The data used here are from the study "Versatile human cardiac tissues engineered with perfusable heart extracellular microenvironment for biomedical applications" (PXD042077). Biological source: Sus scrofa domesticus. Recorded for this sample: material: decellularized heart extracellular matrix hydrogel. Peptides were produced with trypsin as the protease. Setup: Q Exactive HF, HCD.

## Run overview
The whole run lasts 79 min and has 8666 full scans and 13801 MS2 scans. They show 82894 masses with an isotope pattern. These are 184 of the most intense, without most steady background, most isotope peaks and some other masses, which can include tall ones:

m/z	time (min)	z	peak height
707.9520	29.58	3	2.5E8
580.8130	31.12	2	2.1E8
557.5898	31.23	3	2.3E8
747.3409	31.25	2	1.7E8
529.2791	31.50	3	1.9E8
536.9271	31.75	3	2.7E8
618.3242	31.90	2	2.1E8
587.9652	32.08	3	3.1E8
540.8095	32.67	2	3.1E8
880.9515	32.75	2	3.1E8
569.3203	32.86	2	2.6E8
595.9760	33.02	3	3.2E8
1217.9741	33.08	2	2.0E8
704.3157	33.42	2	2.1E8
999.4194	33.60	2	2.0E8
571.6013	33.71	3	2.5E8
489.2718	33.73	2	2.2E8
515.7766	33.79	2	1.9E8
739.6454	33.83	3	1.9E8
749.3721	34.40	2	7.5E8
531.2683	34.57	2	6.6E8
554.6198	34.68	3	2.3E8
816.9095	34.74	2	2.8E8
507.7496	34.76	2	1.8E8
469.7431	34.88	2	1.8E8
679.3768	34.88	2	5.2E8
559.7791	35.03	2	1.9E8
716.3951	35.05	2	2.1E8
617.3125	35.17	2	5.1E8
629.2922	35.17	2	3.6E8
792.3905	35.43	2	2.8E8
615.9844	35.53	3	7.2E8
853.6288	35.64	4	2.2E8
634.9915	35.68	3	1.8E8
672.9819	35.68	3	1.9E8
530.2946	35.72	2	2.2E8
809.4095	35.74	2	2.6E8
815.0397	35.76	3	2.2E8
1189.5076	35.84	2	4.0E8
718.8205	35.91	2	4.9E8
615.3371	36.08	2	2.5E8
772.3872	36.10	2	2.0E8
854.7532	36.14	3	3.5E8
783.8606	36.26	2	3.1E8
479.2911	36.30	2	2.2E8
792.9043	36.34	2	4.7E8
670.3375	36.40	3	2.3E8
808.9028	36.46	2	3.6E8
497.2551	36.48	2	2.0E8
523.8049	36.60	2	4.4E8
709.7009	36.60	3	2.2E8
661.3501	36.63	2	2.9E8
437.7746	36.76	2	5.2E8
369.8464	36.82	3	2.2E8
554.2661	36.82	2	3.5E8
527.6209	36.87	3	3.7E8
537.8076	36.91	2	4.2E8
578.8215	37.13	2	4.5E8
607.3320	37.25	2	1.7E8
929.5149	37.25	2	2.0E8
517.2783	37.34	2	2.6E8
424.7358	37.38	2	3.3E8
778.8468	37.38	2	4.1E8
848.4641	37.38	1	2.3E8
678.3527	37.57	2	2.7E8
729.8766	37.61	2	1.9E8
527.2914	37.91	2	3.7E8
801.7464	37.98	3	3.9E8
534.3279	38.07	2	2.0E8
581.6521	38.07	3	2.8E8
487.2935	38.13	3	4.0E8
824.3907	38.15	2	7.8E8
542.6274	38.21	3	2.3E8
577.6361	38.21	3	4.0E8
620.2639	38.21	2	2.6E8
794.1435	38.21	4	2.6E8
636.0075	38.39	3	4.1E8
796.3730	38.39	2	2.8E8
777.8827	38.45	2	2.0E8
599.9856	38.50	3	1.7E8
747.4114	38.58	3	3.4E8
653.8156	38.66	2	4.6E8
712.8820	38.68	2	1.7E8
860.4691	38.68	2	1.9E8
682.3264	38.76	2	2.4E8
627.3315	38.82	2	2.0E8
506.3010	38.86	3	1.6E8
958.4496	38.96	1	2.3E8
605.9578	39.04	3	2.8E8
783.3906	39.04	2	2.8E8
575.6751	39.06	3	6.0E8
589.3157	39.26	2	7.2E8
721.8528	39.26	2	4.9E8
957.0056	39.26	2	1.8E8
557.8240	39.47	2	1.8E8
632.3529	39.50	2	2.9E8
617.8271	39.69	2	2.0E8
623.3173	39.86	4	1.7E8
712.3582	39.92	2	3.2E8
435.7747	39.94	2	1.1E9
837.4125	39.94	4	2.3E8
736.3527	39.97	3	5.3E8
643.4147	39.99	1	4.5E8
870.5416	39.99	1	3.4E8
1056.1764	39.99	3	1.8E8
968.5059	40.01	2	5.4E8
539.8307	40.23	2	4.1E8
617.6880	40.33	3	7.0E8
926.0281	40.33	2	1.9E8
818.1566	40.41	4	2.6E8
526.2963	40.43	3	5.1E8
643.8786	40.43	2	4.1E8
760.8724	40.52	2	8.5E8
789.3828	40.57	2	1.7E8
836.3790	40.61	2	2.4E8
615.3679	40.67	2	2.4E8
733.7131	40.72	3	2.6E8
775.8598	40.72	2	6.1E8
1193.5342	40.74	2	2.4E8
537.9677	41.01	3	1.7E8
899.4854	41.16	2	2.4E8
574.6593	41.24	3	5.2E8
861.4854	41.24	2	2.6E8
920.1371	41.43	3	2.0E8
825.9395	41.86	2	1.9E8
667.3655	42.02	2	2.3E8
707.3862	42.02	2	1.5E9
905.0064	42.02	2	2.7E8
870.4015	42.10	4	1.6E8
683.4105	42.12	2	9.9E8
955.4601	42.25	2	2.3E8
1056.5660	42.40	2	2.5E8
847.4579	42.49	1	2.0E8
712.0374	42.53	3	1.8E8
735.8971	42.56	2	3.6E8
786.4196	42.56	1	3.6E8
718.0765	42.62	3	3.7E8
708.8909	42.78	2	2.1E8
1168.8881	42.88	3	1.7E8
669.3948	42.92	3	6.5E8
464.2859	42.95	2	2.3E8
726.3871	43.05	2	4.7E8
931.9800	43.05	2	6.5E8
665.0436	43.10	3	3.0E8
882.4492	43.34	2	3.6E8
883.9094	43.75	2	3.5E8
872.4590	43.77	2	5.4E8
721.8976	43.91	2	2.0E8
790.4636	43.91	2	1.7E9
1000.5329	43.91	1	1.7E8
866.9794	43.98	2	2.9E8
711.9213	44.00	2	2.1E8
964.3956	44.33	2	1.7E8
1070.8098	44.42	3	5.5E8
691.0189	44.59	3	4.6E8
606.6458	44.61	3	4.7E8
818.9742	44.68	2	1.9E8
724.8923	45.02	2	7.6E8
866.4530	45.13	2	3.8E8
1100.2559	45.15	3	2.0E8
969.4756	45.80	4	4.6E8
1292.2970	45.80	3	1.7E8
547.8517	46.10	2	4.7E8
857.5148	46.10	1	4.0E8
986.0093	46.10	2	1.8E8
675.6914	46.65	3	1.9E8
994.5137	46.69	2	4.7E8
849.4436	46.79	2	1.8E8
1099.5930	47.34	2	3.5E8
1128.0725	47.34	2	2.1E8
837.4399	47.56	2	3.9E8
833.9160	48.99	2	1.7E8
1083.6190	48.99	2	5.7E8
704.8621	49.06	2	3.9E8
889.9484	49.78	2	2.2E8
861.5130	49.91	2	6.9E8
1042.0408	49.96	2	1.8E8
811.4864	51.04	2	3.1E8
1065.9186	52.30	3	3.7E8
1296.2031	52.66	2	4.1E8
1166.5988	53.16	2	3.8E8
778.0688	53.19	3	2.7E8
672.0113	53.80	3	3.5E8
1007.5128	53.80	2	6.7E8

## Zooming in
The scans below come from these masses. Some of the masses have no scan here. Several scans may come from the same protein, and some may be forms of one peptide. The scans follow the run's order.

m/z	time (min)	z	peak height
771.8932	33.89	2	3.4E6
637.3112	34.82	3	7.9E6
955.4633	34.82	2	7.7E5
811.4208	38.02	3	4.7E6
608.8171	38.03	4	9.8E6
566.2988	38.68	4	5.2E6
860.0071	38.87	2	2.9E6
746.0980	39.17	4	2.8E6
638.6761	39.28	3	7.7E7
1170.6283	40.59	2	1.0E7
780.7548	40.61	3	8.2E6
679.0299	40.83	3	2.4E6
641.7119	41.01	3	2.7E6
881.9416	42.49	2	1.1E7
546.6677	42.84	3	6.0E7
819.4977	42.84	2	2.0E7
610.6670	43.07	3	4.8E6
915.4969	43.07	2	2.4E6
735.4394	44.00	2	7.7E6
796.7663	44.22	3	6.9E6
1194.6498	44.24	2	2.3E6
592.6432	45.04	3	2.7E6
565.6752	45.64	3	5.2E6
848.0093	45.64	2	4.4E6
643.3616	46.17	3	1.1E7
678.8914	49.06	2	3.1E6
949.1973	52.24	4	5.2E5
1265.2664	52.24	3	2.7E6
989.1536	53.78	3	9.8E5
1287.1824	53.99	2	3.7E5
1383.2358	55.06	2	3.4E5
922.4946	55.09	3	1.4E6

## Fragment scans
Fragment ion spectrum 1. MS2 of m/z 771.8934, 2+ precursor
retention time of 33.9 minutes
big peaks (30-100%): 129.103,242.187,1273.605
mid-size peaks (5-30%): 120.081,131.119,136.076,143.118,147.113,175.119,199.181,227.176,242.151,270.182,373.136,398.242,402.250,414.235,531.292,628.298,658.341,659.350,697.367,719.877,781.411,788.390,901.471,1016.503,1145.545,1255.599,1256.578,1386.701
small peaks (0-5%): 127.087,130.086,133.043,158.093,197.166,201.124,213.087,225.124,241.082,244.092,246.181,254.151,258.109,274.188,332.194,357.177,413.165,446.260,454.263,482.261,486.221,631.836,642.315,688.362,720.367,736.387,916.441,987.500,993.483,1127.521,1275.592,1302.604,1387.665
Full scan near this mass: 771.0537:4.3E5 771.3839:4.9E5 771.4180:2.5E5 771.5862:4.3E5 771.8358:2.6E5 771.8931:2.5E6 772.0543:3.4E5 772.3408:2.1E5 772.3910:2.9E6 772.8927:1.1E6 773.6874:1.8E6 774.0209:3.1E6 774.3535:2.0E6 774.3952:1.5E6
Annotated peaks:
- y1 +R, 175.119
- y2 +V, 274.188
- y3 +Q, 402.250
- y4 +E, 531.292
- y5 +Q, 659.350
- y6 +E, 788.390
- y7 +L, 901.471
- y8 +D, 1016.503
- y9 +E, 1145.545
- y10 +Q, 1273.605
- y11 +L, 1386.701
- b2 +(cam)-VL, 270.182
- b3 +Q, 398.242
- b5 +ED, 642.315
- y1-17, 158.093
- y9-18, 1127.521
- y10-18, 1255.599
- y10-17, 1256.578
- y10-18^2, 628.298
- a1, 129.103
- a2, 242.187
- int(LQ), 242.151
- int(QE), 258.109
- int(EQV), 357.177
- int(QED), 373.136
- int(LQED), 486.221
Suggested sequence: (cam)-VLQEDLEQEQVR (favoured)
Protein: Dystrophin (DMD, Q5GN48), if the peptide is right

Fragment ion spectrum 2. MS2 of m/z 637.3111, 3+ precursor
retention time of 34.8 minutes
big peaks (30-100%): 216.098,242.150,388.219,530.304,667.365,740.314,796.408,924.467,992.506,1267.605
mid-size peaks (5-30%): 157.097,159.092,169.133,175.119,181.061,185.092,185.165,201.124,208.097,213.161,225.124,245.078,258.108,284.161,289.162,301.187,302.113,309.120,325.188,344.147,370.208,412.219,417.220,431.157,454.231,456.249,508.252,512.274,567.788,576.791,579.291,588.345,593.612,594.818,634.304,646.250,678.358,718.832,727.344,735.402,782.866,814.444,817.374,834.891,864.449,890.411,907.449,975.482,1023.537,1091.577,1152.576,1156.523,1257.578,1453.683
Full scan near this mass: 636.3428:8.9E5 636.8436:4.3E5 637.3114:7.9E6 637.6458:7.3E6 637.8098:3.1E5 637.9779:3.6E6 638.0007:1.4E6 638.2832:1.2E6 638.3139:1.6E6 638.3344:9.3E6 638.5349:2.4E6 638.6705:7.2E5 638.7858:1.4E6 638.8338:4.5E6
Annotated peaks:
- y1 +R, 175.119
- y2 +N, 289.162
- y3 +Q, 417.220
- y4 +L, 530.304
- y5 +H, 667.365
- y6 +E, 796.408
- y7 +Q, 924.467
- y8 +V, 1023.537
- y8^2, 512.274
- y9 +E, 1152.576
- y9^2, 576.791
- y10 +D, 1267.605
- y10^2, 634.304
- y11 +W, 1453.683
- y11^2, 727.344
- y13^2 +SQ, 834.891
- b2 +IQ, 242.150
- y9-18^2, 567.788
- y11-17^2, 718.832
- y12-17^2, 782.866
- y14-17^2, 890.411
- b2-17, 225.124
- a3, 301.187
- int(QS), 216.098
- int(DE), 245.078
- int(QE), 258.108
- int(WD), 302.113
- int(DEV), 344.147
- int(WDE), 431.157
- int(QEHL), 508.252
- immonium W, 159.092
Suggested sequence: IQSQWDEVQEHLQNR (secure)
Protein: Dystrophin (DMD, Q5GN48)

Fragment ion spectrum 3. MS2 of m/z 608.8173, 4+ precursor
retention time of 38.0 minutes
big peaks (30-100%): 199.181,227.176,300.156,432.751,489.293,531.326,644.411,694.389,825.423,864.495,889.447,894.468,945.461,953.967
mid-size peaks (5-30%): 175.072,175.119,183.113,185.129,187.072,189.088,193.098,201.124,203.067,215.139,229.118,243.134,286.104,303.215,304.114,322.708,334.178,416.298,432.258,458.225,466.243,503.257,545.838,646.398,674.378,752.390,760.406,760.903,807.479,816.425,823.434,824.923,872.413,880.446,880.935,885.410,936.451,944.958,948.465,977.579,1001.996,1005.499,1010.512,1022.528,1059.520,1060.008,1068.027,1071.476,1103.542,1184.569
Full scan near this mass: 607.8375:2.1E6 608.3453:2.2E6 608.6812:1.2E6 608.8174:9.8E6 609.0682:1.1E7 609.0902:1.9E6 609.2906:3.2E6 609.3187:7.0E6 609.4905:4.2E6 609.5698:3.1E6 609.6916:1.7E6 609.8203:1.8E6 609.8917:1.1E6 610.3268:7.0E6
Annotated peaks:
- y3 +RLK, 416.298
- y4 +D, 531.326
- y5 +Y, 694.389
- y6 +E, 823.434
- y7 +A, 894.468
- y8 +Q, 1022.528
- y12^2, 760.406
- y13^2 +E, 824.923
- y14^2 +E, 889.447
- y15^2 +E, 953.967
- y16^2 +L, 1010.512
- y17^2 +D, 1068.027
- y18^2 +A, 1103.542
- b2 +IL, 227.176
- y8-17, 1005.499
- y8-17^2, 503.257
- y14-18^2, 880.446
- y14-17^2, 880.935
- y15-18^2, 944.958
- y15-17^2, 945.461
- y16-17^2, 1001.996
- a2, 199.181
- int(LA), 185.129
- int(AD), 187.072
- int(DL-28), 201.124
- int(LE-28), 215.139
- int(DL), 229.118
- int(LE), 243.134
- int(LAD), 300.156
- y12^2 13C, 760.903
- y13^2 13C, 825.423
Suggested sequence: ILADLEEENRNLQAEYDRLK (secure)
Protein: Dystrophin (DMD, Q5GN48)

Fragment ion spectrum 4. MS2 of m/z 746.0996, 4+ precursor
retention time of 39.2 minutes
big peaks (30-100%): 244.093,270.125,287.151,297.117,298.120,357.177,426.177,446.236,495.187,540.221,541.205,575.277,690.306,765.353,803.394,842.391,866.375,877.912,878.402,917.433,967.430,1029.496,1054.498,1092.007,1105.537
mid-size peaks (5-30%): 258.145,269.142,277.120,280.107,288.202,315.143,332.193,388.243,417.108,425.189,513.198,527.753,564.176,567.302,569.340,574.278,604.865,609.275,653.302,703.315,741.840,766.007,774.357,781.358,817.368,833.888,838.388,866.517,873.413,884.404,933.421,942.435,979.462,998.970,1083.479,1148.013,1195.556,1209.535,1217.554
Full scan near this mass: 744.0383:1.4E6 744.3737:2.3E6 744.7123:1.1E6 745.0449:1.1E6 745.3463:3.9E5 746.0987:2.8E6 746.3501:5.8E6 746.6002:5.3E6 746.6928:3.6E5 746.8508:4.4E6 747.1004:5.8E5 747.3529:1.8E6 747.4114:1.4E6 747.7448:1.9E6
Annotated peaks:
- y3 +GQK, 332.193
- y4 +N, 446.236
- y5 +E, 575.277
- y6 +D, 690.306
- y7 +L, 803.394
- y8 +N, 917.433
- y9 +H, 1054.498
- y9^2, 527.753
- y10 +Y, 1217.554
- y10^2, 609.275
- y14^2, 842.391
- y15^2 +A, 877.912
- y16^2 +E, 942.435
- y17^2 +I, 998.970
- y19^2 +GE, 1092.007
- b2 +QW, 315.143
- y2-17, 258.145
- y13-17^2, 765.353
- y14-17^2, 833.888
- y16-18^2, 933.421
- y19-17^2, 1083.479
- b2-17, 298.120
- b3-18, 425.189
- b3-17, 426.177
- b4-18, 540.221
- b4-17, 541.205
- b5-18, 653.302
- b6-18, 781.358
- b7-18, 838.388
- b8-18, 967.430
- b14-18^2, 817.368
- b20-17^2, 1195.556
- a2, 287.151
- p-17^4, 741.840
- int(QD), 244.093
- int(QDL), 357.177
Suggested sequence: QWQDLQGEIEAHTDIYHNLDENGQK (secure)
Protein: Dystrophin (DMD, Q5GN48)

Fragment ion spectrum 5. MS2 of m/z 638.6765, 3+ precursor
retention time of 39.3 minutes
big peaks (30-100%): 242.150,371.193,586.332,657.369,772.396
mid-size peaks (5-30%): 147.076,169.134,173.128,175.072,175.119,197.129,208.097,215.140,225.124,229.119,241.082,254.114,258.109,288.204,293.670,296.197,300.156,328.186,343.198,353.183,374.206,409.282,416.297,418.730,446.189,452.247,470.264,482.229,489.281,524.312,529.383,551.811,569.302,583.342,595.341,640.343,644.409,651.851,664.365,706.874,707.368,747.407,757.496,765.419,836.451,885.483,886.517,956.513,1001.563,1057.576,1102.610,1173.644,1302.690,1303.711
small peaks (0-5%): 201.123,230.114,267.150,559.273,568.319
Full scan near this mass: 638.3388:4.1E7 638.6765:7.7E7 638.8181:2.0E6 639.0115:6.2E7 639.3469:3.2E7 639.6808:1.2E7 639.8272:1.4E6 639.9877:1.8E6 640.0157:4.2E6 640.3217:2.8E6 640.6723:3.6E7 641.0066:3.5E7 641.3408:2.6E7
Annotated peaks:
- y1 +R, 175.119
- y2 +L, 288.204
- y3 +K, 416.297
- y4 +L, 529.383
- y5 +D, 644.409
- y6 +L, 757.496
- y8 +DE, 1001.563
- y9 +T, 1102.610
- y9^2, 551.811
- y10 +A, 1173.644
- y11 +E, 1302.690
- y11^2, 651.851
- b2 +LQ, 242.150
- b3 +E, 371.193
- y12-18^2, 706.874
- y12-17^2, 707.368
- b2-17, 225.124
- b3-18, 353.183
- a3, 343.198
Suggested sequence: LQELQEATDELDLKLR (secure)
Protein: Dystrophin (DMD, Q5GN48)
Probably co-isolated: SSPVVIDASTAIDAPSNLR, charge 3, m/z 638.34; its peaks: b2 175.072, b5 470.264, y4 489.281, b6 583.342, y5 586.332, y6 657.369, y7 772.396, y8 885.483, y9 956.513

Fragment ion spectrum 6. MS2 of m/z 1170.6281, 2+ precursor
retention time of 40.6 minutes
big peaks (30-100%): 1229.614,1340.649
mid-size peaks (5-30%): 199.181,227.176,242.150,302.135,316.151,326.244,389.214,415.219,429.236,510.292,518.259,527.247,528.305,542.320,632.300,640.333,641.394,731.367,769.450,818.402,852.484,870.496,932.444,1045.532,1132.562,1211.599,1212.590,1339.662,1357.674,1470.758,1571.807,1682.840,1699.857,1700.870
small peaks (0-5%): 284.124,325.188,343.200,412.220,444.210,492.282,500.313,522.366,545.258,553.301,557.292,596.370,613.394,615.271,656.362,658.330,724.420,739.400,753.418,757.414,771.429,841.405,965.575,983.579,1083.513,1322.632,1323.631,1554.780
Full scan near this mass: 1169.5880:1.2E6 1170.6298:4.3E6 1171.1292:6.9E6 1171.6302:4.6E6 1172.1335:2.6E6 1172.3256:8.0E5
Annotated peaks:
- y4, 389.214
- y5 +E, 518.259
- y6 +N, 632.300
- y7 +V, 731.367
- y8 +S, 818.402
- y9 +N, 932.444
- y10 +L, 1045.532
- y11 +S, 1132.562
- y12 +P, 1229.614
- y13 +Q, 1357.674
- y14 +I, 1470.758
- y15 +T, 1571.807
- y16 +Q, 1699.857
- b2 +LL, 227.176
- b3 +V, 326.244
- b5 +SD, 528.305
- b6 +I, 641.394
- b7 +Q, 769.450
- b8 +T, 870.496
- b9 +I, 983.579
- y6-17, 615.271
- y12-18, 1211.599
- y12-17, 1212.590
- y13-18, 1339.662
- y13-17, 1340.649
- y15-17, 1554.780
- y16-17, 1682.840
- b5-18, 510.292
- b8-18, 852.484
- b9-18, 965.575
- a2, 199.181
- a5, 500.313
- a6, 613.394
- int(IQ), 242.150
- int(VSD-18), 284.124
- int(VSD), 302.135
- int(SDI), 316.151
- int(IQT-18), 325.188
- int(IQT), 343.200
- int(PSLN), 412.220
- int(LVSD), 415.219
- int(SDIQ), 444.210
- y16 13C, 1700.870
Suggested sequence: LLVSDIQTIQPSLNSVNEGGQK (secure)
Protein: Dystrophin (DMD, Q5GN48)

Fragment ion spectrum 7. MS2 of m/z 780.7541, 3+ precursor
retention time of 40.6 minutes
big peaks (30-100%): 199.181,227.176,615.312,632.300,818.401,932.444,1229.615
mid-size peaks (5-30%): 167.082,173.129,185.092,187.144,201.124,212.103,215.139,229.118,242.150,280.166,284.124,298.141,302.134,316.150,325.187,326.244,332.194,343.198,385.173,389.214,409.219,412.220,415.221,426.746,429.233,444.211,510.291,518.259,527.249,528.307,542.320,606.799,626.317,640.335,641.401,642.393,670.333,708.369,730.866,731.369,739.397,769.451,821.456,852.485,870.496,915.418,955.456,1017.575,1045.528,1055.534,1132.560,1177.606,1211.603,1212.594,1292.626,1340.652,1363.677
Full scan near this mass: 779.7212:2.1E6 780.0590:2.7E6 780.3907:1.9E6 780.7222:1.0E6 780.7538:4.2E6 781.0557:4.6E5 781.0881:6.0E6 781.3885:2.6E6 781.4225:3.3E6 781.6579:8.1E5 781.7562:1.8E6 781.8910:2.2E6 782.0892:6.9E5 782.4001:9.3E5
Same neutral mass as scan 6, in a different charge state and at about the same time. Shared peaks include scan 6's y5, y6, y7, y8, y9, y10, y11 and y12.
Annotated peaks:
- y3 +GQK, 332.194
- y4 +G, 389.214
- y5 +E, 518.259
- y6 +N, 632.300
- y7 +V, 731.369
- y8 +S, 818.401
- y9 +N, 932.444
- y10 +L, 1045.528
- y11 +S, 1132.560
- y12 +P, 1229.615
- y12^2, 615.312
- b2 +LL, 227.176
- b3 +V, 326.244
- b5 +SD, 528.307
- b7 +IQ, 769.451
- b8 +T, 870.496
- y9-17, 915.418
- y12-18, 1211.603
- y12-17, 1212.594
- y12-17^2, 606.799
- y13-17, 1340.652
- y13-18^2, 670.333
- b5-18, 510.291
- b8-18, 852.485
- a2, 199.181
- int(PS-18), 167.082
- int(SL-28), 173.129
- int(PS), 185.092
- int(TI-28), 187.144
- int(SL), 201.124
- int(TI), 215.139
- int(DI), 229.118
- int(IQ), 242.150
- int(VSD-18), 284.124
- int(SDI-18), 298.141
- int(VSD), 302.134
- int(SDI), 316.150
- int(IQT-18), 325.187
- int(IQT), 343.198
- int(PSLN), 412.220
- int(LVSD), 415.221
- int(SDIQ), 444.211
Suggested sequence: LLVSDIQTIQPSLNSVNEGGQK (secure)
Protein: Dystrophin (DMD, Q5GN48)

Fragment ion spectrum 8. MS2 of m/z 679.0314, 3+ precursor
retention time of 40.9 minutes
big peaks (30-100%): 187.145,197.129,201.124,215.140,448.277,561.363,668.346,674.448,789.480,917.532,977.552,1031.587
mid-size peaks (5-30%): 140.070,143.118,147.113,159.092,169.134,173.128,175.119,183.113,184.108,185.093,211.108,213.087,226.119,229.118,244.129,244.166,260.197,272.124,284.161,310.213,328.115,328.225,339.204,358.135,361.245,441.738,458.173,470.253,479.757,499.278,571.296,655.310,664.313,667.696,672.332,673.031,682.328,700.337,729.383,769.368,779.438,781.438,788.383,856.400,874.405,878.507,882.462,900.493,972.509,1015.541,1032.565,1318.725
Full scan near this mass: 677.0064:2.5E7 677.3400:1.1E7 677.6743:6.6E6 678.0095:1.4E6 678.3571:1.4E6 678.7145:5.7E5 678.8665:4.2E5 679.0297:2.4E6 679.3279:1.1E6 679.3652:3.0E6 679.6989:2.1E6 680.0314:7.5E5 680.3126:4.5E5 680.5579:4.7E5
Annotated peaks:
- y1 +K, 147.113
- y2 +L, 260.197
- y3 +T, 361.245
- y4 +S, 448.277
- y5 +L, 561.363
- y6 +L, 674.448
- y7 +D, 789.480
- y8 +Q, 917.532
- y9 +N, 1031.587
- y12 +SSL, 1318.725
- b2-17, 213.087
- b4-18, 458.173
- b6-17, 700.337
- b8-17, 874.405
- p-18^3, 673.031
- int(NQD), 358.135
Suggested sequence: QTMDKLSSLNQDLLSTLK (secure)
Protein: Dystrophin (DMD, Q5GN48)

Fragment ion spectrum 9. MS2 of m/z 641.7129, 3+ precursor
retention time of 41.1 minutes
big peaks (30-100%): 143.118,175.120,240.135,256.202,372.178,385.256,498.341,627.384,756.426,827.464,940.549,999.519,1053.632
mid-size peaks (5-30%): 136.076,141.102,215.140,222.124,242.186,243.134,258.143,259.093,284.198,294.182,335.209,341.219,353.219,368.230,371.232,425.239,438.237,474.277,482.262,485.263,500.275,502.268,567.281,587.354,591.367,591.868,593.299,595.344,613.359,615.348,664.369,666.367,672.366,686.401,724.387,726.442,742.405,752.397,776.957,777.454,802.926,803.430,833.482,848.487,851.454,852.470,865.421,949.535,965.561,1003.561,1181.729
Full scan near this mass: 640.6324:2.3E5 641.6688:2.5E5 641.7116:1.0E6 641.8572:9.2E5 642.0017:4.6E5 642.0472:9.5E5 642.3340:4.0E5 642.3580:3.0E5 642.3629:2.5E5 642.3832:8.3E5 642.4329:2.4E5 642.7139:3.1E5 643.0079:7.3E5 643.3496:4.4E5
Annotated peaks:
- y1 +R, 175.120
- y3 +PL, 385.256
- y4 +L, 498.341
- y5 +E, 627.384
- y6 +E, 756.426
- y7 +A, 827.464
- y8 +L, 940.549
- y9 +L, 1053.632
- y10 +K, 1181.729
- y10^2, 591.367
- y13^2 +EEI, 776.957
- b2 +EK, 258.143
- b3 +L, 371.232
- b4 +E, 500.275
- b6 +EI, 742.405
- y3-17, 368.230
- b2-18, 240.135
- b3-18, 353.219
- b4-18, 482.262
- b6-18, 724.387
- b8-18, 965.561
- int(LE-28), 215.140
- int(KL), 242.186
- int(LE), 243.134
- int(EE), 259.093
- int(LEE), 372.178
- int(LEEI), 485.263
- y10^2 13C, 591.868
Suggested sequence: EKLEEIKLLAEELPLR (secure)
Protein: Dystrophin (DMD, Q5GN48)

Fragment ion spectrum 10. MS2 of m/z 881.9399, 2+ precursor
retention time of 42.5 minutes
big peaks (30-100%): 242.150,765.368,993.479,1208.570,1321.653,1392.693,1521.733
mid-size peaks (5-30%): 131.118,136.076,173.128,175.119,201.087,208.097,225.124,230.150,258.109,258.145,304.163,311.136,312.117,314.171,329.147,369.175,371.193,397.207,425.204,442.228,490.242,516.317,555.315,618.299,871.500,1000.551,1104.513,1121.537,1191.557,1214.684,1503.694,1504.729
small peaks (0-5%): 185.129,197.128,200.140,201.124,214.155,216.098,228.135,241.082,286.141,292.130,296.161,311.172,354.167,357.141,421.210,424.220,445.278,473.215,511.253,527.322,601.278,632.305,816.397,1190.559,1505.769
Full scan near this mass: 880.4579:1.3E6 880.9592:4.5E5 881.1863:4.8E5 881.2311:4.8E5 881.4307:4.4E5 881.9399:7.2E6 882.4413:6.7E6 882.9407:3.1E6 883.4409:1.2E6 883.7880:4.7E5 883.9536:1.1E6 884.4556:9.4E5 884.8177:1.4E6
Annotated peaks:
- y1 +R, 175.119
- y2 +E, 304.163
- y3 +W, 490.242
- y4 +Q, 618.299
- y5 +F, 765.368
- y7 +LD, 993.479
- y8 +Q, 1121.537
- y9 +S, 1208.570
- y10 +L, 1321.653
- y11 +A, 1392.693
- y12 +E, 1521.733
- b2 +LQ, 242.150
- b3 +E, 371.193
- b4 +A, 442.228
- b5 +L, 555.315
- y3-17, 473.215
- y4-17, 601.278
- y8-17, 1104.513
- y9-18, 1190.559
- y13-18^2, 816.397
- b2-17, 225.124
- b3-17, 354.167
- b4-18, 424.220
- b4-17, 425.204
- a2, 214.155
- a5, 527.322
- int(LS-28), 173.128
- int(AL), 185.129
- int(EA), 201.087
- int(LS), 201.124
- int(SQ), 216.098
- int(QE), 258.109
- int(EAL-18), 296.161
- int(QEA-18), 311.136
- int(EAL), 314.171
- int(QEA), 329.147
- y9-18 13C, 1191.557
Suggested sequence: LQEALSQLDFQWER (secure)
Protein: Dystrophin (DMD, Q5GN48)

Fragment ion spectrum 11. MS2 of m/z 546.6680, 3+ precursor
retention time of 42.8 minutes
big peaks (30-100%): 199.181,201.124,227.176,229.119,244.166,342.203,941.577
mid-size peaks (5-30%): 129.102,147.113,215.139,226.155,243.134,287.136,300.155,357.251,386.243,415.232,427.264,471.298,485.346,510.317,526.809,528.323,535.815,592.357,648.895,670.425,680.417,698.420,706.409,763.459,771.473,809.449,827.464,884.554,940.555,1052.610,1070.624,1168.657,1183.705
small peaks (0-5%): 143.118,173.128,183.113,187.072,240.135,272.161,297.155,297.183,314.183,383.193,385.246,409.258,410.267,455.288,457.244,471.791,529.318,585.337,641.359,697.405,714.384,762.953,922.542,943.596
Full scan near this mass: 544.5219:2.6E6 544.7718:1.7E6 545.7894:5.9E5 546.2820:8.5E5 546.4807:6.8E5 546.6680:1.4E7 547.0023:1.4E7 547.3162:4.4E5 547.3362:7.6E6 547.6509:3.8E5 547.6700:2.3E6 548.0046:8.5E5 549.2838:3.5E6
Annotated peaks:
- y1 +K, 147.113
- y2 +P, 244.166
- y3 +L, 357.251
- y4 +K, 485.346
- y6 +GQ, 670.425
- y7 +T, 771.473
- y7^2, 386.243
- y8 +L, 884.554
- y9 +G, 941.577
- y9^2, 471.298
- y10 +E, 1070.624
- y10^2, 535.815
- y11 +L, 1183.705
- y11^2, 592.357
- y12^2 +L, 648.895
- y13^2 +D, 706.409
- y14^2 +L, 762.953
- b2 +LL, 227.176
- b3 +D, 342.203
- b4 +L, 455.288
- y1-18, 129.102
- y2-18, 226.155
- y10-18, 1052.610
- y10-18^2, 526.809
- a2, 199.181
- int(EG), 187.072
- int(LD-28), 201.124
- int(LT), 215.139
- int(LD), 229.119
- int(LE), 243.134
- int(GLT), 272.161
- int(TGQ), 287.136
- int(LEG), 300.155
- int(GQK), 314.183
- int(TGQK), 415.232
- int(GQKL), 427.264
- y14^2 13C, 763.459
Suggested sequence: LLDLLEGLTGQKLPK (secure)
Protein: Dystrophin (DMD, Q5GN48)

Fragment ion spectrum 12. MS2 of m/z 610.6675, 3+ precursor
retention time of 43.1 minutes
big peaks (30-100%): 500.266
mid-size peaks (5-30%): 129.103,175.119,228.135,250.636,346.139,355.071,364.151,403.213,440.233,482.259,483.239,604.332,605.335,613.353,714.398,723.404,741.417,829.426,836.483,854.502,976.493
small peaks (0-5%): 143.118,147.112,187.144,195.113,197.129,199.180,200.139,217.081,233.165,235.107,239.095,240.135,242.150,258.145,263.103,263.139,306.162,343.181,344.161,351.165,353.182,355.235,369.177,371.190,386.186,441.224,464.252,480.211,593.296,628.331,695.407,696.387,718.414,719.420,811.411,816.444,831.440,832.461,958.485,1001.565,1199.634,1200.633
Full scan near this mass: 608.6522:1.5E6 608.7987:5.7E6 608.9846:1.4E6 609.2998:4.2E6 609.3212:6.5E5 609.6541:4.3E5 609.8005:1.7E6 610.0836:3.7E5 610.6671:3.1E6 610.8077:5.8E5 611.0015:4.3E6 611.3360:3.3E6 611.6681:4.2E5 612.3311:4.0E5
Annotated peaks:
- y1 +R, 175.119
- y2 +M, 306.162
- y3 +P, 403.213
- y5 +LP, 613.353
- y6 +T, 714.398
- y7 +D, 829.426
- y8 +F, 976.493
- b2 +EK, 258.145
- b4 +EL, 500.266
- b4^2, 250.636
- b5 +Q, 628.331
- b6 +I, 741.417
- b7 +I, 854.502
- b8 +F, 1001.565
- y3-17, 386.186
- y6-18, 696.387
- y7-18, 811.411
- y8-18, 958.485
- b2-18, 240.135
- b3-18, 369.177
- b4-18, 482.259
- b6-18, 723.404
- b7-18, 836.483
- b10-18, 1199.634
- int(PP), 195.113
- int(DT), 217.081
- int(FD-28), 235.107
- int(LQ), 242.150
- int(FD), 263.103
- int(FDT-18), 346.139
- int(LQI), 355.235
- int(FDT), 364.151
- b10-18 13C, 1200.633
Suggested sequence: EKELQIIFDTLPPMR (secure)
Protein: Dystrophin (DMD, Q5GN48)

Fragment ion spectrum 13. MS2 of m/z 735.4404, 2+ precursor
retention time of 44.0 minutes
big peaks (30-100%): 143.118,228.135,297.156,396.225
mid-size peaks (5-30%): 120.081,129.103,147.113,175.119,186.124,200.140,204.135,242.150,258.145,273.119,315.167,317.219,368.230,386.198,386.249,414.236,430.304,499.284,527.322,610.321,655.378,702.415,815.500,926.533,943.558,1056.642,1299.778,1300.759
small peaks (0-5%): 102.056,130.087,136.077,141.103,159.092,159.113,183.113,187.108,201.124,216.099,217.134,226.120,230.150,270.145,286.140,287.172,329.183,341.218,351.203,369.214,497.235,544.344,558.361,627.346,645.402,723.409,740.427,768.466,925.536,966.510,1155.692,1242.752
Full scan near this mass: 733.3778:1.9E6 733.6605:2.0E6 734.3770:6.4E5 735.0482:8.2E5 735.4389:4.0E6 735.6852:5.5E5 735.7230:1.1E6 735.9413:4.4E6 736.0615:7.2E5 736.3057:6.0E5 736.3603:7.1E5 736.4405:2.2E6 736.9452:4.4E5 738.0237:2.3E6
Annotated peaks:
- y1 +K, 147.113
- y2 +G, 204.135
- y3 +I, 317.219
- y4 +L, 430.304
- y5 +Q, 558.361
- y7 +GS, 702.415
- y8 +L, 815.500
- y9 +Q, 943.558
- y10 +L, 1056.642
- y12 +SV, 1242.752
- y13 +G, 1299.778
- b2 +(cam)-IG, 228.135
- b3 +S, 315.167
- b4 +V, 414.236
- b5 +L, 527.322
- b6 +Q, 655.378
- b7 +L, 768.466
- y1-18, 129.103
- y1-17, 130.087
- y2-18, 186.124
- y2-17, 187.108
- y9-17, 926.533
- b3-18, 297.156
- b4-18, 396.225
- a1, 143.118
- a2, 200.140
- a3, 287.172
- int(SQ), 216.099
- int(LQ), 242.150
- int(LGS), 258.145
- int(GSQ), 273.119
- int(SQL), 329.183
- int(VLQ), 341.218
Suggested sequence: (cam)-IGSVLQLGSQLIGK (probable)
Protein: Dystrophin (DMD, Q5GN48)

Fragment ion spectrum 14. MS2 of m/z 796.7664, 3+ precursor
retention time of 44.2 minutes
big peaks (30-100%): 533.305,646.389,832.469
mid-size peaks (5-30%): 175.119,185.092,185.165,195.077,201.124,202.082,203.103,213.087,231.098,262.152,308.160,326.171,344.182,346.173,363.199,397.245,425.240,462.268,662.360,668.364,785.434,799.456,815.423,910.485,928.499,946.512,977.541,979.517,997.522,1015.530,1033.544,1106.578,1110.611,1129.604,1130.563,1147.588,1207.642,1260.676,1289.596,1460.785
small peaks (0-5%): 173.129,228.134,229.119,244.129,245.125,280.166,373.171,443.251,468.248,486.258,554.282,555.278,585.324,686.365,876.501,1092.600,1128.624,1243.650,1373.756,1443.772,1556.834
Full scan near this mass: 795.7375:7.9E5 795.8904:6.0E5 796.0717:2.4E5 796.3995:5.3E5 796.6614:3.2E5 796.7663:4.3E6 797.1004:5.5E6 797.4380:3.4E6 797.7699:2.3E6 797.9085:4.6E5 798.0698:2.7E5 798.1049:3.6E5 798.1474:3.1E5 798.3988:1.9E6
Annotated peaks:
- y1 +R, 175.119
- y2 +S, 262.152
- y3 +T, 363.199
- y4 +V, 462.268
- y5 +A, 533.305
- y6 +I, 646.389
- y7 +W, 832.469
- y8 +N, 946.512
- y9 +S, 1033.544
- y10 +N, 1147.588
- y11 +L, 1260.676
- y12 +L, 1373.756
- y13 +S, 1460.785
- b2 +ET, 231.098
- b3 +L, 344.182
- b4 +V, 443.251
- b7 +EDK, 815.423
- b8 +L, 928.499
- b9 +S, 1015.530
- b10 +L, 1128.624
- y2-17, 245.125
- y3-17, 346.173
- y10-17, 1130.563
- y11-17, 1243.650
- y13-17, 1443.772
- b2-18, 213.087
- b3-18, 326.171
- b4-18, 425.240
- b5-18, 554.282
- b8-18, 910.485
- b9-18, 997.522
- b10-18, 1110.611
- a2, 203.103
- int(LS-28), 173.129
- int(LS), 201.124
- int(NS), 202.082
- int(LN), 228.134
- int(VE), 229.119
- int(DK), 244.129
- int(EDK), 373.171
- int(EDKL), 486.258
Suggested sequence: ETLVEDKLSLLNSNWIAVTSR (secure)
Protein: Dystrophin (DMD, Q5GN48)

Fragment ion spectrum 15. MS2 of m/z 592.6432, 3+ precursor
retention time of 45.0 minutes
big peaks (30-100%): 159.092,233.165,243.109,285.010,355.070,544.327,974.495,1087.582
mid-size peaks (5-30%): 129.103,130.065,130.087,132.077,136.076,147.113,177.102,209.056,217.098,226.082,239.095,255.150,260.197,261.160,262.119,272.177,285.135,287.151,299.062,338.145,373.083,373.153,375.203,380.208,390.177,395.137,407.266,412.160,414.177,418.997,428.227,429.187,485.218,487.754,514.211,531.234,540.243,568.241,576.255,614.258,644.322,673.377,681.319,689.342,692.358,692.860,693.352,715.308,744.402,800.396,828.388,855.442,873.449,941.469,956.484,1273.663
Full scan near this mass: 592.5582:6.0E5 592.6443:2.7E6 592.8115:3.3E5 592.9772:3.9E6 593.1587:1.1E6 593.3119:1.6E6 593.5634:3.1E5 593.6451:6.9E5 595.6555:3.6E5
Annotated peaks:
- y1 +K, 147.113
- y2 +L, 260.197
- y3 +F, 407.266
- y4 +H, 544.327
- y6 +AE, 744.402
- y7 +E, 873.449
- y8 +T, 974.495
- y8^2, 487.754
- y9 +L, 1087.582
- y10 +W, 1273.663
- b2 +IF, 261.160
- b3 +N, 375.203
- b5 +QW, 689.342
- y1-18, 129.103
- y1-17, 130.087
- y7-18, 855.442
- y7-18^2, 428.227
- y8-18, 956.484
- y11-18^2, 692.358
- a2, 233.165
- int(NQ), 243.109
- int(FN), 262.119
- int(HF), 285.135
- int(AEH), 338.145
- int(FNQ), 390.177
- int(EHF), 414.177
- int(NQW), 429.187
- int(AEHF), 485.218
- int(FNQW), 576.255
- immonium W, 159.092
- y11-18^2 13C, 692.860
Suggested sequence: IFNQWLTEAEHFLK (secure)
Protein: Dystrophin (DMD, Q5GN48)

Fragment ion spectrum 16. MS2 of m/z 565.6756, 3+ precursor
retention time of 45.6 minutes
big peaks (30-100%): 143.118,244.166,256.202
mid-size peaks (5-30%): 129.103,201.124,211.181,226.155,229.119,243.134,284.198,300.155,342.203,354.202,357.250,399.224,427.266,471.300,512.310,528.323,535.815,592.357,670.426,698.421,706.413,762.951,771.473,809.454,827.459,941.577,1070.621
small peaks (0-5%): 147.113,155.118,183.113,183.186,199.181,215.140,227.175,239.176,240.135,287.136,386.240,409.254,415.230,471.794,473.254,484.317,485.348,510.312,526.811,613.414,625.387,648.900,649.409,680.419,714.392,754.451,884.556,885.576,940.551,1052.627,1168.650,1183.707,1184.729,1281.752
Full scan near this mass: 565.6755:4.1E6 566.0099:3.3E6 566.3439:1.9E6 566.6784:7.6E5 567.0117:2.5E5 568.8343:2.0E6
Relative to scan 11, the neutral mass is about 57.02 Da heavier. Recurring here: that scan's y9, y10, y10^2, y11, y11^2, y12^2, y13^2 and y14^2. Moved by the same mass: scan 11's b2 to 284.198, b3 to 399.224, b4 to 512.310.
Annotated peaks:
- y1 +K, 147.113
- y2 +P, 244.166
- y3 +L, 357.250
- y4 +K, 485.348
- y6 +GQ, 670.426
- y7 +T, 771.473
- y7^2, 386.240
- y8 +L, 884.556
- y9 +G, 941.577
- y10 +E, 1070.621
- y10^2, 535.815
- y11 +L, 1183.707
- y11^2, 592.357
- y12^2 +L, 648.900
- y13^2 +D, 706.413
- y14^2 +L, 762.951
- b2 +(cam)-LL, 284.198
- b3 +D, 399.224
- b4 +L, 512.310
- b5 +L, 625.387
- y1-18, 129.103
- y2-18, 226.155
- y7-17, 754.451
- y10-18^2, 526.811
- a1, 143.118
- a2, 256.202
- a4, 484.317
- int(LL-28), 199.181
- int(LD-28), 201.124
- int(LT), 215.140
- int(LL), 227.175
- int(LD), 229.119
- int(LE), 243.134
- int(TGQ), 287.136
- int(LEG), 300.155
- int(LDL), 342.203
- int(TGQK), 415.230
- int(GQKL), 427.266
Suggested sequence: (cam)-LLDLLEGLTGQKLPK (probable)
Protein: Dystrophin (DMD, Q5GN48)

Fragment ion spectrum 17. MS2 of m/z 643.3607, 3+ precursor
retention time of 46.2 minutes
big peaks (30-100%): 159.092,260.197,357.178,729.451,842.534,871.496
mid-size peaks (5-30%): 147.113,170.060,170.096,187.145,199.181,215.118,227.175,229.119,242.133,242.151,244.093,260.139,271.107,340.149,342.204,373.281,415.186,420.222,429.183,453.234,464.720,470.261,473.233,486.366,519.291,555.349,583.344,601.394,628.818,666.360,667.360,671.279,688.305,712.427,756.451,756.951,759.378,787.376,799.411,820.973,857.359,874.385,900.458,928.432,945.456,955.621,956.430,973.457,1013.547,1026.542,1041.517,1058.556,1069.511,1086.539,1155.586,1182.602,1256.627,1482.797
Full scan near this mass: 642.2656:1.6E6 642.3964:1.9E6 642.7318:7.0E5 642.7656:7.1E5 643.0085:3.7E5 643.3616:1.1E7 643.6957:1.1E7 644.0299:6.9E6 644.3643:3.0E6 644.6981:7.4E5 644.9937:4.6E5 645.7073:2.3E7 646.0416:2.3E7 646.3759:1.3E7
Annotated peaks:
- y1 +K, 147.113
- y2 +L, 260.197
- y3 +L, 373.281
- y3^2, 187.145
- y4 +I, 486.366
- y5 +D, 601.394
- y6 +Q, 729.451
- y7 +L, 842.534
- y8 +L, 955.621
- y12^2, 756.451
- y13^2 +E, 820.973
- y14^2 +T, 871.496
- b5, 688.305
- b6 +W, 874.385
- b7 +V, 973.457
- b8 +L, 1086.539
- y6-17, 712.427
- b5-17, 671.279
- b6-17, 857.359
- b6-17^2, 429.183
- b7-17, 956.430
- b8-17, 1069.511
- b9-17, 1182.602
- a2, 260.139
- a7, 945.456
- int(LL-28), 199.181
- int(LL), 227.175
- int(DI), 229.119
- int(LQ), 242.151
- int(QD), 244.093
- int(DIL), 342.204
- int(LQD), 357.178
- int(LLQD), 470.261
- immonium W, 159.092
- y12^2 13C, 756.951
Suggested sequence: WTEDRWVLLQDILLK (secure)
Protein: Dystrophin (DMD, Q5GN48)

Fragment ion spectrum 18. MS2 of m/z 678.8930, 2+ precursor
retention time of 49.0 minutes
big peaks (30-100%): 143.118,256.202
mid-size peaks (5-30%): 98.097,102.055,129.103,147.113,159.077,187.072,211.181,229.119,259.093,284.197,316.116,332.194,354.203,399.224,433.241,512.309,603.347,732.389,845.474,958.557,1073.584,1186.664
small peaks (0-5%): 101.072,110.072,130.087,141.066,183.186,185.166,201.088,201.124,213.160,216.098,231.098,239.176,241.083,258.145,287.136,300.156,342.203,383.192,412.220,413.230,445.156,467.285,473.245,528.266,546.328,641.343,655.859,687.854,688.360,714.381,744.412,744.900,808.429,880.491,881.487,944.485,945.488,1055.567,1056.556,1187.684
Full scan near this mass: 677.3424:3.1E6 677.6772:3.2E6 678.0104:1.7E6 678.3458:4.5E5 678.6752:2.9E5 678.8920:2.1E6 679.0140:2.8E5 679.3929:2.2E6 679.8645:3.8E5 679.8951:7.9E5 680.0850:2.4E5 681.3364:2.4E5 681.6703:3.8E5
Against scan 16, this peptide measures about 338.23 Da lighter. The peaks in common include scan 16's b2, b3, b4 and y1. Shifted by that mass: that scan's y6 to 332.194 (y3 here), y7 to 433.241 (y4 here), y8 to 546.328 (y5 here), y9 to 603.347 (y6 here), y10 to 732.389 (y7 here).
Annotated peaks:
- y1 +K, 147.113
- y3 +GQ, 332.194
- y4 +T, 433.241
- y5 +L, 546.328
- y6 +G, 603.347
- y7 +E, 732.389
- y8 +L, 845.474
- y9 +L, 958.557
- y10 +D, 1073.584
- y11 +L, 1186.664
- b2 +(cam)-LL, 284.197
- b3 +D, 399.224
- b4 +L, 512.309
- y1-18, 129.103
- y1-17, 130.087
- y2-17, 258.145
- y7-18, 714.381
- y10-18, 1055.567
- y10-17, 1056.556
- a1, 143.118
- a2, 256.202
- int(TG-18), 141.066
- int(TG), 159.077
- int(EG), 187.072
- int(LD-28), 201.124
- int(LD), 229.119
- int(TGQ), 287.136
- int(LEG), 300.156
- int(LDL), 342.203
- immonium Q, 101.072
- immonium E, 102.055
Suggested sequence: (cam)-LLDLLEGLTGQK (probable)
Protein: Dystrophin (DMD, Q5GN48)

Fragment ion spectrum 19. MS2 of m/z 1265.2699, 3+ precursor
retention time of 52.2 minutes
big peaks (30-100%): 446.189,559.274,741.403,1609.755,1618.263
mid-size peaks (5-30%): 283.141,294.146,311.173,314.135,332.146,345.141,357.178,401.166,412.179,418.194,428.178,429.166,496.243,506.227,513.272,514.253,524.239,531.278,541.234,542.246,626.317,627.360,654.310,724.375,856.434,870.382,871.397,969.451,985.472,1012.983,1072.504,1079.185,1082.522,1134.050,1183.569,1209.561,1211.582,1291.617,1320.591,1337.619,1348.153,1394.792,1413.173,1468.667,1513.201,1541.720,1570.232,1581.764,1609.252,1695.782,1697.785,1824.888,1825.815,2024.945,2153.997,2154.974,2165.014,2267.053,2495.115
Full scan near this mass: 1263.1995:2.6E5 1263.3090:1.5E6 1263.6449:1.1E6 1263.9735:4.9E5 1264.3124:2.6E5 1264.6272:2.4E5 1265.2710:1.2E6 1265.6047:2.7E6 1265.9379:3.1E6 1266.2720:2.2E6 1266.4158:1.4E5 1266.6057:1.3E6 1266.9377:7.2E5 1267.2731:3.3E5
Annotated peaks:
- y5, 627.360
- y6 +N, 741.403
- y7 +D, 856.434
- y8 +E, 985.472
- y9 +S, 1072.504
- y10 +H, 1209.561
- y11 +Q, 1337.619
- y12 +M, 1468.667
- y13 +L, 1581.764
- y14 +N, 1695.782
- y16^2 +LE, 969.451
- y17 +S, 2024.945
- y17^2, 1012.983
- y18 +E, 2153.997
- y19 +L, 2267.053
- y19^2, 1134.050
- y20^2 +V, 1183.569
- y22^2 +SE, 1291.617
- y23^2 +I, 1348.153
- y29^2, 1618.263
- b3 +TTE, 332.146
- b4 +N, 446.189
- b5 +I, 559.274
- y4-17, 513.272
- y6-17, 724.375
- y11-17, 1320.591
- y29-18^2, 1609.252
- y29-17^2, 1609.755
- b3-18, 314.135
- b4-18, 428.178
- b4-17, 429.166
- b5-17, 542.246
- a4, 418.194
- a5, 531.278
- int(PGGA), 283.141
- int(TEN), 345.141
- int(ENI), 357.178
Suggested sequence: TTENIPGGAEEISEVLESLENLMQHSEDNPNQIR (secure)
Protein: Dystrophin (DMD, Q5GN48)

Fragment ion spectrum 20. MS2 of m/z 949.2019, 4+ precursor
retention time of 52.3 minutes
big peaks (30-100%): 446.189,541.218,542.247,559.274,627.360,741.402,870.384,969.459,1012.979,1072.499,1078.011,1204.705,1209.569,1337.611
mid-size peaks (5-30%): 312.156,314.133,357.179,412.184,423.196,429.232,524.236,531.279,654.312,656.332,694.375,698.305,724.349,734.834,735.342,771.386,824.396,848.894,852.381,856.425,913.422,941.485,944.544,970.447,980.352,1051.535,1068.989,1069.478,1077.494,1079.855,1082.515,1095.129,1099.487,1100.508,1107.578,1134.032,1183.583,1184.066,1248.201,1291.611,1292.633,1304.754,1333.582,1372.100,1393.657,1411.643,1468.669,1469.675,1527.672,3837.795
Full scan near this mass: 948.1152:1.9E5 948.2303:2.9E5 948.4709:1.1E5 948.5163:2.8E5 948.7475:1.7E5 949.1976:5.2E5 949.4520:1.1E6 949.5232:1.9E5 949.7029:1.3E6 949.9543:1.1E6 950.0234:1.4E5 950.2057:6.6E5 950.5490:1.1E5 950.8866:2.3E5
The same neutral mass as scan 19, at another charge and at about the same time. Recurring here: scan 19's y10, y11, y12, y16^2, y17^2, y19^2, y20^2 and y22^2.
Annotated peaks:
- y5, 627.360
- y6 +N, 741.402
- y7 +D, 856.425
- y9 +SE, 1072.499
- y10 +H, 1209.569
- y11 +Q, 1337.611
- y12 +M, 1468.669
- y12^2, 734.834
- y16^2, 969.459
- y17^2 +S, 1012.979
- y18^2 +E, 1077.494
- y19^2 +L, 1134.032
- y20^2 +V, 1183.583
- y22^2 +SE, 1291.611
- b4, 446.189
- b5 +I, 559.274
- b6 +P, 656.332
- b10, 970.447
- b11 +E, 1099.487
- b27^2, 1469.675
- y18-17^2, 1068.989
- b3-18, 314.133
- b5-17, 542.247
- b14-17, 1411.643
- a5, 531.279
- int(ENI), 357.179
- int(PGGAE), 412.184
- int(ISEV), 429.232
- y12^2 13C, 735.342
Suggested sequence: TTENIPGGAEEISEVLESLENLMQHSEDNPNQIR (secure)
Protein: Dystrophin (DMD, Q5GN48)

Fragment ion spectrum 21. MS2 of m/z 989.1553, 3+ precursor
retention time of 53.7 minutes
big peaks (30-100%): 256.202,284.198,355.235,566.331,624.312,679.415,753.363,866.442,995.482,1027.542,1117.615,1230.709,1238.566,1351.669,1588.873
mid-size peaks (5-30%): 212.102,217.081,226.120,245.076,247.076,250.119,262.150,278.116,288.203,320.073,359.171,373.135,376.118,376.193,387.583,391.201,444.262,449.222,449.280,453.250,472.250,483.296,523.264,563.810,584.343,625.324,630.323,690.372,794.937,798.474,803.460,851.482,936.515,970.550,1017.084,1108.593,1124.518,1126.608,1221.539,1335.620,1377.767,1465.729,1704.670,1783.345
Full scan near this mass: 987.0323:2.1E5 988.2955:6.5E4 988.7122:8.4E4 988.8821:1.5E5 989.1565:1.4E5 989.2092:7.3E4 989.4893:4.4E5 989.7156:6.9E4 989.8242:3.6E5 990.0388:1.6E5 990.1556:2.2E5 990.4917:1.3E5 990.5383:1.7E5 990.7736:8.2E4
Annotated peaks:
- y2 +SR, 262.150
- y3 +N, 376.193
- y4 +F, 523.264
- y5 +T, 624.312
- y6 +E, 753.363
- y7 +L, 866.442
- y8 +E, 995.482
- y9 +E, 1124.518
- y10 +N, 1238.566
- y11 +I, 1351.669
- b2 +(cam)-IL, 284.198
- b3 +A, 355.235
- b4 +Q, 483.296
- b5 +T, 584.343
- b7 +LT, 798.474
- b10 +DGG, 1027.542
- b11 +V, 1126.608
- y3-17, 359.171
- y10-17, 1221.539
- b5-18, 566.331
- b6-18, 679.415
- b11-18, 1108.593
- a2, 256.202
- int(TD), 217.081
- int(DE), 245.076
- int(MD), 247.076
- int(NEE), 373.135
- int(MDE), 376.118
Suggested sequence: (cam)-ILAQTLTDGGVMDELINEELETFNSR (favoured)
Protein: Dystrophin (DMD, Q5GN48), if the peptide is right

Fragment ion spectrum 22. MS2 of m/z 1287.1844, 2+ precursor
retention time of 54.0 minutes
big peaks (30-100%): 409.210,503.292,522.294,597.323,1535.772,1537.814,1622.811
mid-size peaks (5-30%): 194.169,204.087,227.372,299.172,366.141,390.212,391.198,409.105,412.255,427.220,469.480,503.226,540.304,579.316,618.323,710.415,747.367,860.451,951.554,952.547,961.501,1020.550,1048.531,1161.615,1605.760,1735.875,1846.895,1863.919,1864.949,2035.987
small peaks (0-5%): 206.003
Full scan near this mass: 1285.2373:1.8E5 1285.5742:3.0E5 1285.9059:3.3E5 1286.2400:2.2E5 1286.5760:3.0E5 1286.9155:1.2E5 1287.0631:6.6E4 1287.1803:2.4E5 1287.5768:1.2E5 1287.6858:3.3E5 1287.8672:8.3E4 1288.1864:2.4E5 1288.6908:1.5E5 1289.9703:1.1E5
Annotated peaks:
- y3 +NTR, 390.212
- y4 +L, 503.292
- y5 +D, 618.323
- y6 +E, 747.367
- y7 +L, 860.451
- y8 +T, 961.501
- y9 +S, 1048.531
- y10 +L, 1161.615
- y13 +PYN, 1535.772
- y14 +S, 1622.811
- y15 +L, 1735.875
- b4, 427.220
- b5 +L, 540.304
- b6 +G, 597.323
- b7 +I, 710.415
- b9 +QL, 951.554
- b4-18, 409.210
- b5-18, 522.294
- b6-18, 579.316
- int(GIQ), 299.172
- int(YNL), 391.198
- int(LGIQ), 412.255
Suggested sequence: (pyro)-QLTTLGIQLSPYNLSTLEDLNTR (secure)
Protein: Dystrophin (DMD, Q5GN48)

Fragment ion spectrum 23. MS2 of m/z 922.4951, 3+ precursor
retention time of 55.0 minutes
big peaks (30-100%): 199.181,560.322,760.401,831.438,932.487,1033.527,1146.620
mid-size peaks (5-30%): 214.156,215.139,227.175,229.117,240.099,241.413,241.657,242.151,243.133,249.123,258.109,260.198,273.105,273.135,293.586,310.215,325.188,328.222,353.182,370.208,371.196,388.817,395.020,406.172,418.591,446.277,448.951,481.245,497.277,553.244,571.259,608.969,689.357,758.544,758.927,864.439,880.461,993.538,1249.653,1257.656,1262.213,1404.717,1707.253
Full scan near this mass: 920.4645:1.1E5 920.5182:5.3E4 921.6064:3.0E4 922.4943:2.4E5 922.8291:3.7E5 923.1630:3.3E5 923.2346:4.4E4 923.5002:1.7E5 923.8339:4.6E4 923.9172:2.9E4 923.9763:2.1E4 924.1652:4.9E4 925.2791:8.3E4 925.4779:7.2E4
Annotated peaks:
- y2 +LK, 260.198
- y3 +W, 446.277
- y4 +N, 560.322
- y5 +E, 689.357
- y6 +A, 760.401
- y7 +A, 831.438
- y8 +T, 932.487
- y9 +T, 1033.527
- y10 +I, 1146.620
- b2 +II, 227.175
- b3 +T, 328.222
- b7, 880.461
- b8 +L, 993.538
- b10 +QQ, 1249.653
- y11-17, 1257.656
- b3-18, 310.215
- a2, 199.181
- int(QL-28), 214.156
- int(IT), 215.139
- int(EQ-18), 240.099
- int(QL), 242.151
- int(LE), 243.133
- int(TF), 249.123
- int(EQ), 258.109
- int(QLE-18), 353.182
- int(QLQ), 370.208
- int(QLE), 371.196
- int(YNQ), 406.172
- int(FYNQ), 553.244
Suggested sequence: IITFYNQLQQLEQITTAAENWLK (secure)
Protein: Dystrophin (DMD, Q5GN48)

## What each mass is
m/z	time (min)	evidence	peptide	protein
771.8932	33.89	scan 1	(cam)-VLQEDLEQEQVR (uncertain)	DMD, if the peptide is right
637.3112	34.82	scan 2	IQSQWDEVQEHLQNR	DMD
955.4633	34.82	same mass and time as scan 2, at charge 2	IQSQWDEVQEHLQNR	DMD
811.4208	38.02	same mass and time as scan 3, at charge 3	ILADLEEENRNLQAEYDRLK	DMD
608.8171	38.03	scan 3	ILADLEEENRNLQAEYDRLK	DMD
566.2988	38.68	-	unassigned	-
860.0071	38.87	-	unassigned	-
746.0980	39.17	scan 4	QWQDLQGEIEAHTDIYHNLDENGQK	DMD
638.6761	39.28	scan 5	LQELQEATDELDLKLR	DMD
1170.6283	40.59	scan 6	LLVSDIQTIQPSLNSVNEGGQK	DMD
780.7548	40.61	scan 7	LLVSDIQTIQPSLNSVNEGGQK	DMD
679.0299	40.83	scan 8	QTMDKLSSLNQDLLSTLK	DMD
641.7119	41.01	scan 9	EKLEEIKLLAEELPLR	DMD
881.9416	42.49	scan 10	LQEALSQLDFQWER	DMD
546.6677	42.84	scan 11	LLDLLEGLTGQKLPK	DMD
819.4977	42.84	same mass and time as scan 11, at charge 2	LLDLLEGLTGQKLPK	DMD
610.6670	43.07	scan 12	EKELQIIFDTLPPMR	DMD
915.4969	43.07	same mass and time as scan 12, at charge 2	EKELQIIFDTLPPMR	DMD
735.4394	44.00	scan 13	(cam)-IGSVLQLGSQLIGK	DMD
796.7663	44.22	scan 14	ETLVEDKLSLLNSNWIAVTSR	DMD
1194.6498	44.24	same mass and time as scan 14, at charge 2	ETLVEDKLSLLNSNWIAVTSR	DMD
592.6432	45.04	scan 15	IFNQWLTEAEHFLK	DMD
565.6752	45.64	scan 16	(cam)-LLDLLEGLTGQKLPK	DMD
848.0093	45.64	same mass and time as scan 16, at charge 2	(cam)-LLDLLEGLTGQKLPK	DMD
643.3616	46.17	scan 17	WTEDRWVLLQDILLK	DMD
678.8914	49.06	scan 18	(cam)-LLDLLEGLTGQK	DMD
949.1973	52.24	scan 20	TTENIPGGAEEISEVLESLENLMQHSEDNPNQIR	DMD
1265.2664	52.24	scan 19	TTENIPGGAEEISEVLESLENLMQHSEDNPNQIR	DMD
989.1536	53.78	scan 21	(cam)-ILAQTLTDGGVMDELINEELETFNSR (uncertain)	DMD, if the peptide is right
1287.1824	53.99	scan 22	(pyro)-QLTTLGIQLSPYNLSTLEDLNTR	DMD
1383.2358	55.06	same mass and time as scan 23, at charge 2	IITFYNQLQQLEQITTAAENWLK	DMD
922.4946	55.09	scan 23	IITFYNQLQQLEQITTAAENWLK	DMD

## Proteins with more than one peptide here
- Scans 2, 3, 4, 5, 6, 7, 8, 9, 10, 11, 12, 13, 14, 15, 16, 17, 18, 19, 20, 22 and 23: 18 peptides of Dystrophin (DMD, Q5GN48). These scans cover residues 46-60, 392-405, 542-556, 611-628, 828-850, 925-939, 1089-1110, 1287-1320, 1642-1662, 2070-2083, 2111-2124, 2244-2259, 2546-2560, 2726-2750, 2925-2940, 2990-3012 and 3498-3517 of its 3674 residues. Scans 1 and 21 may belong here too.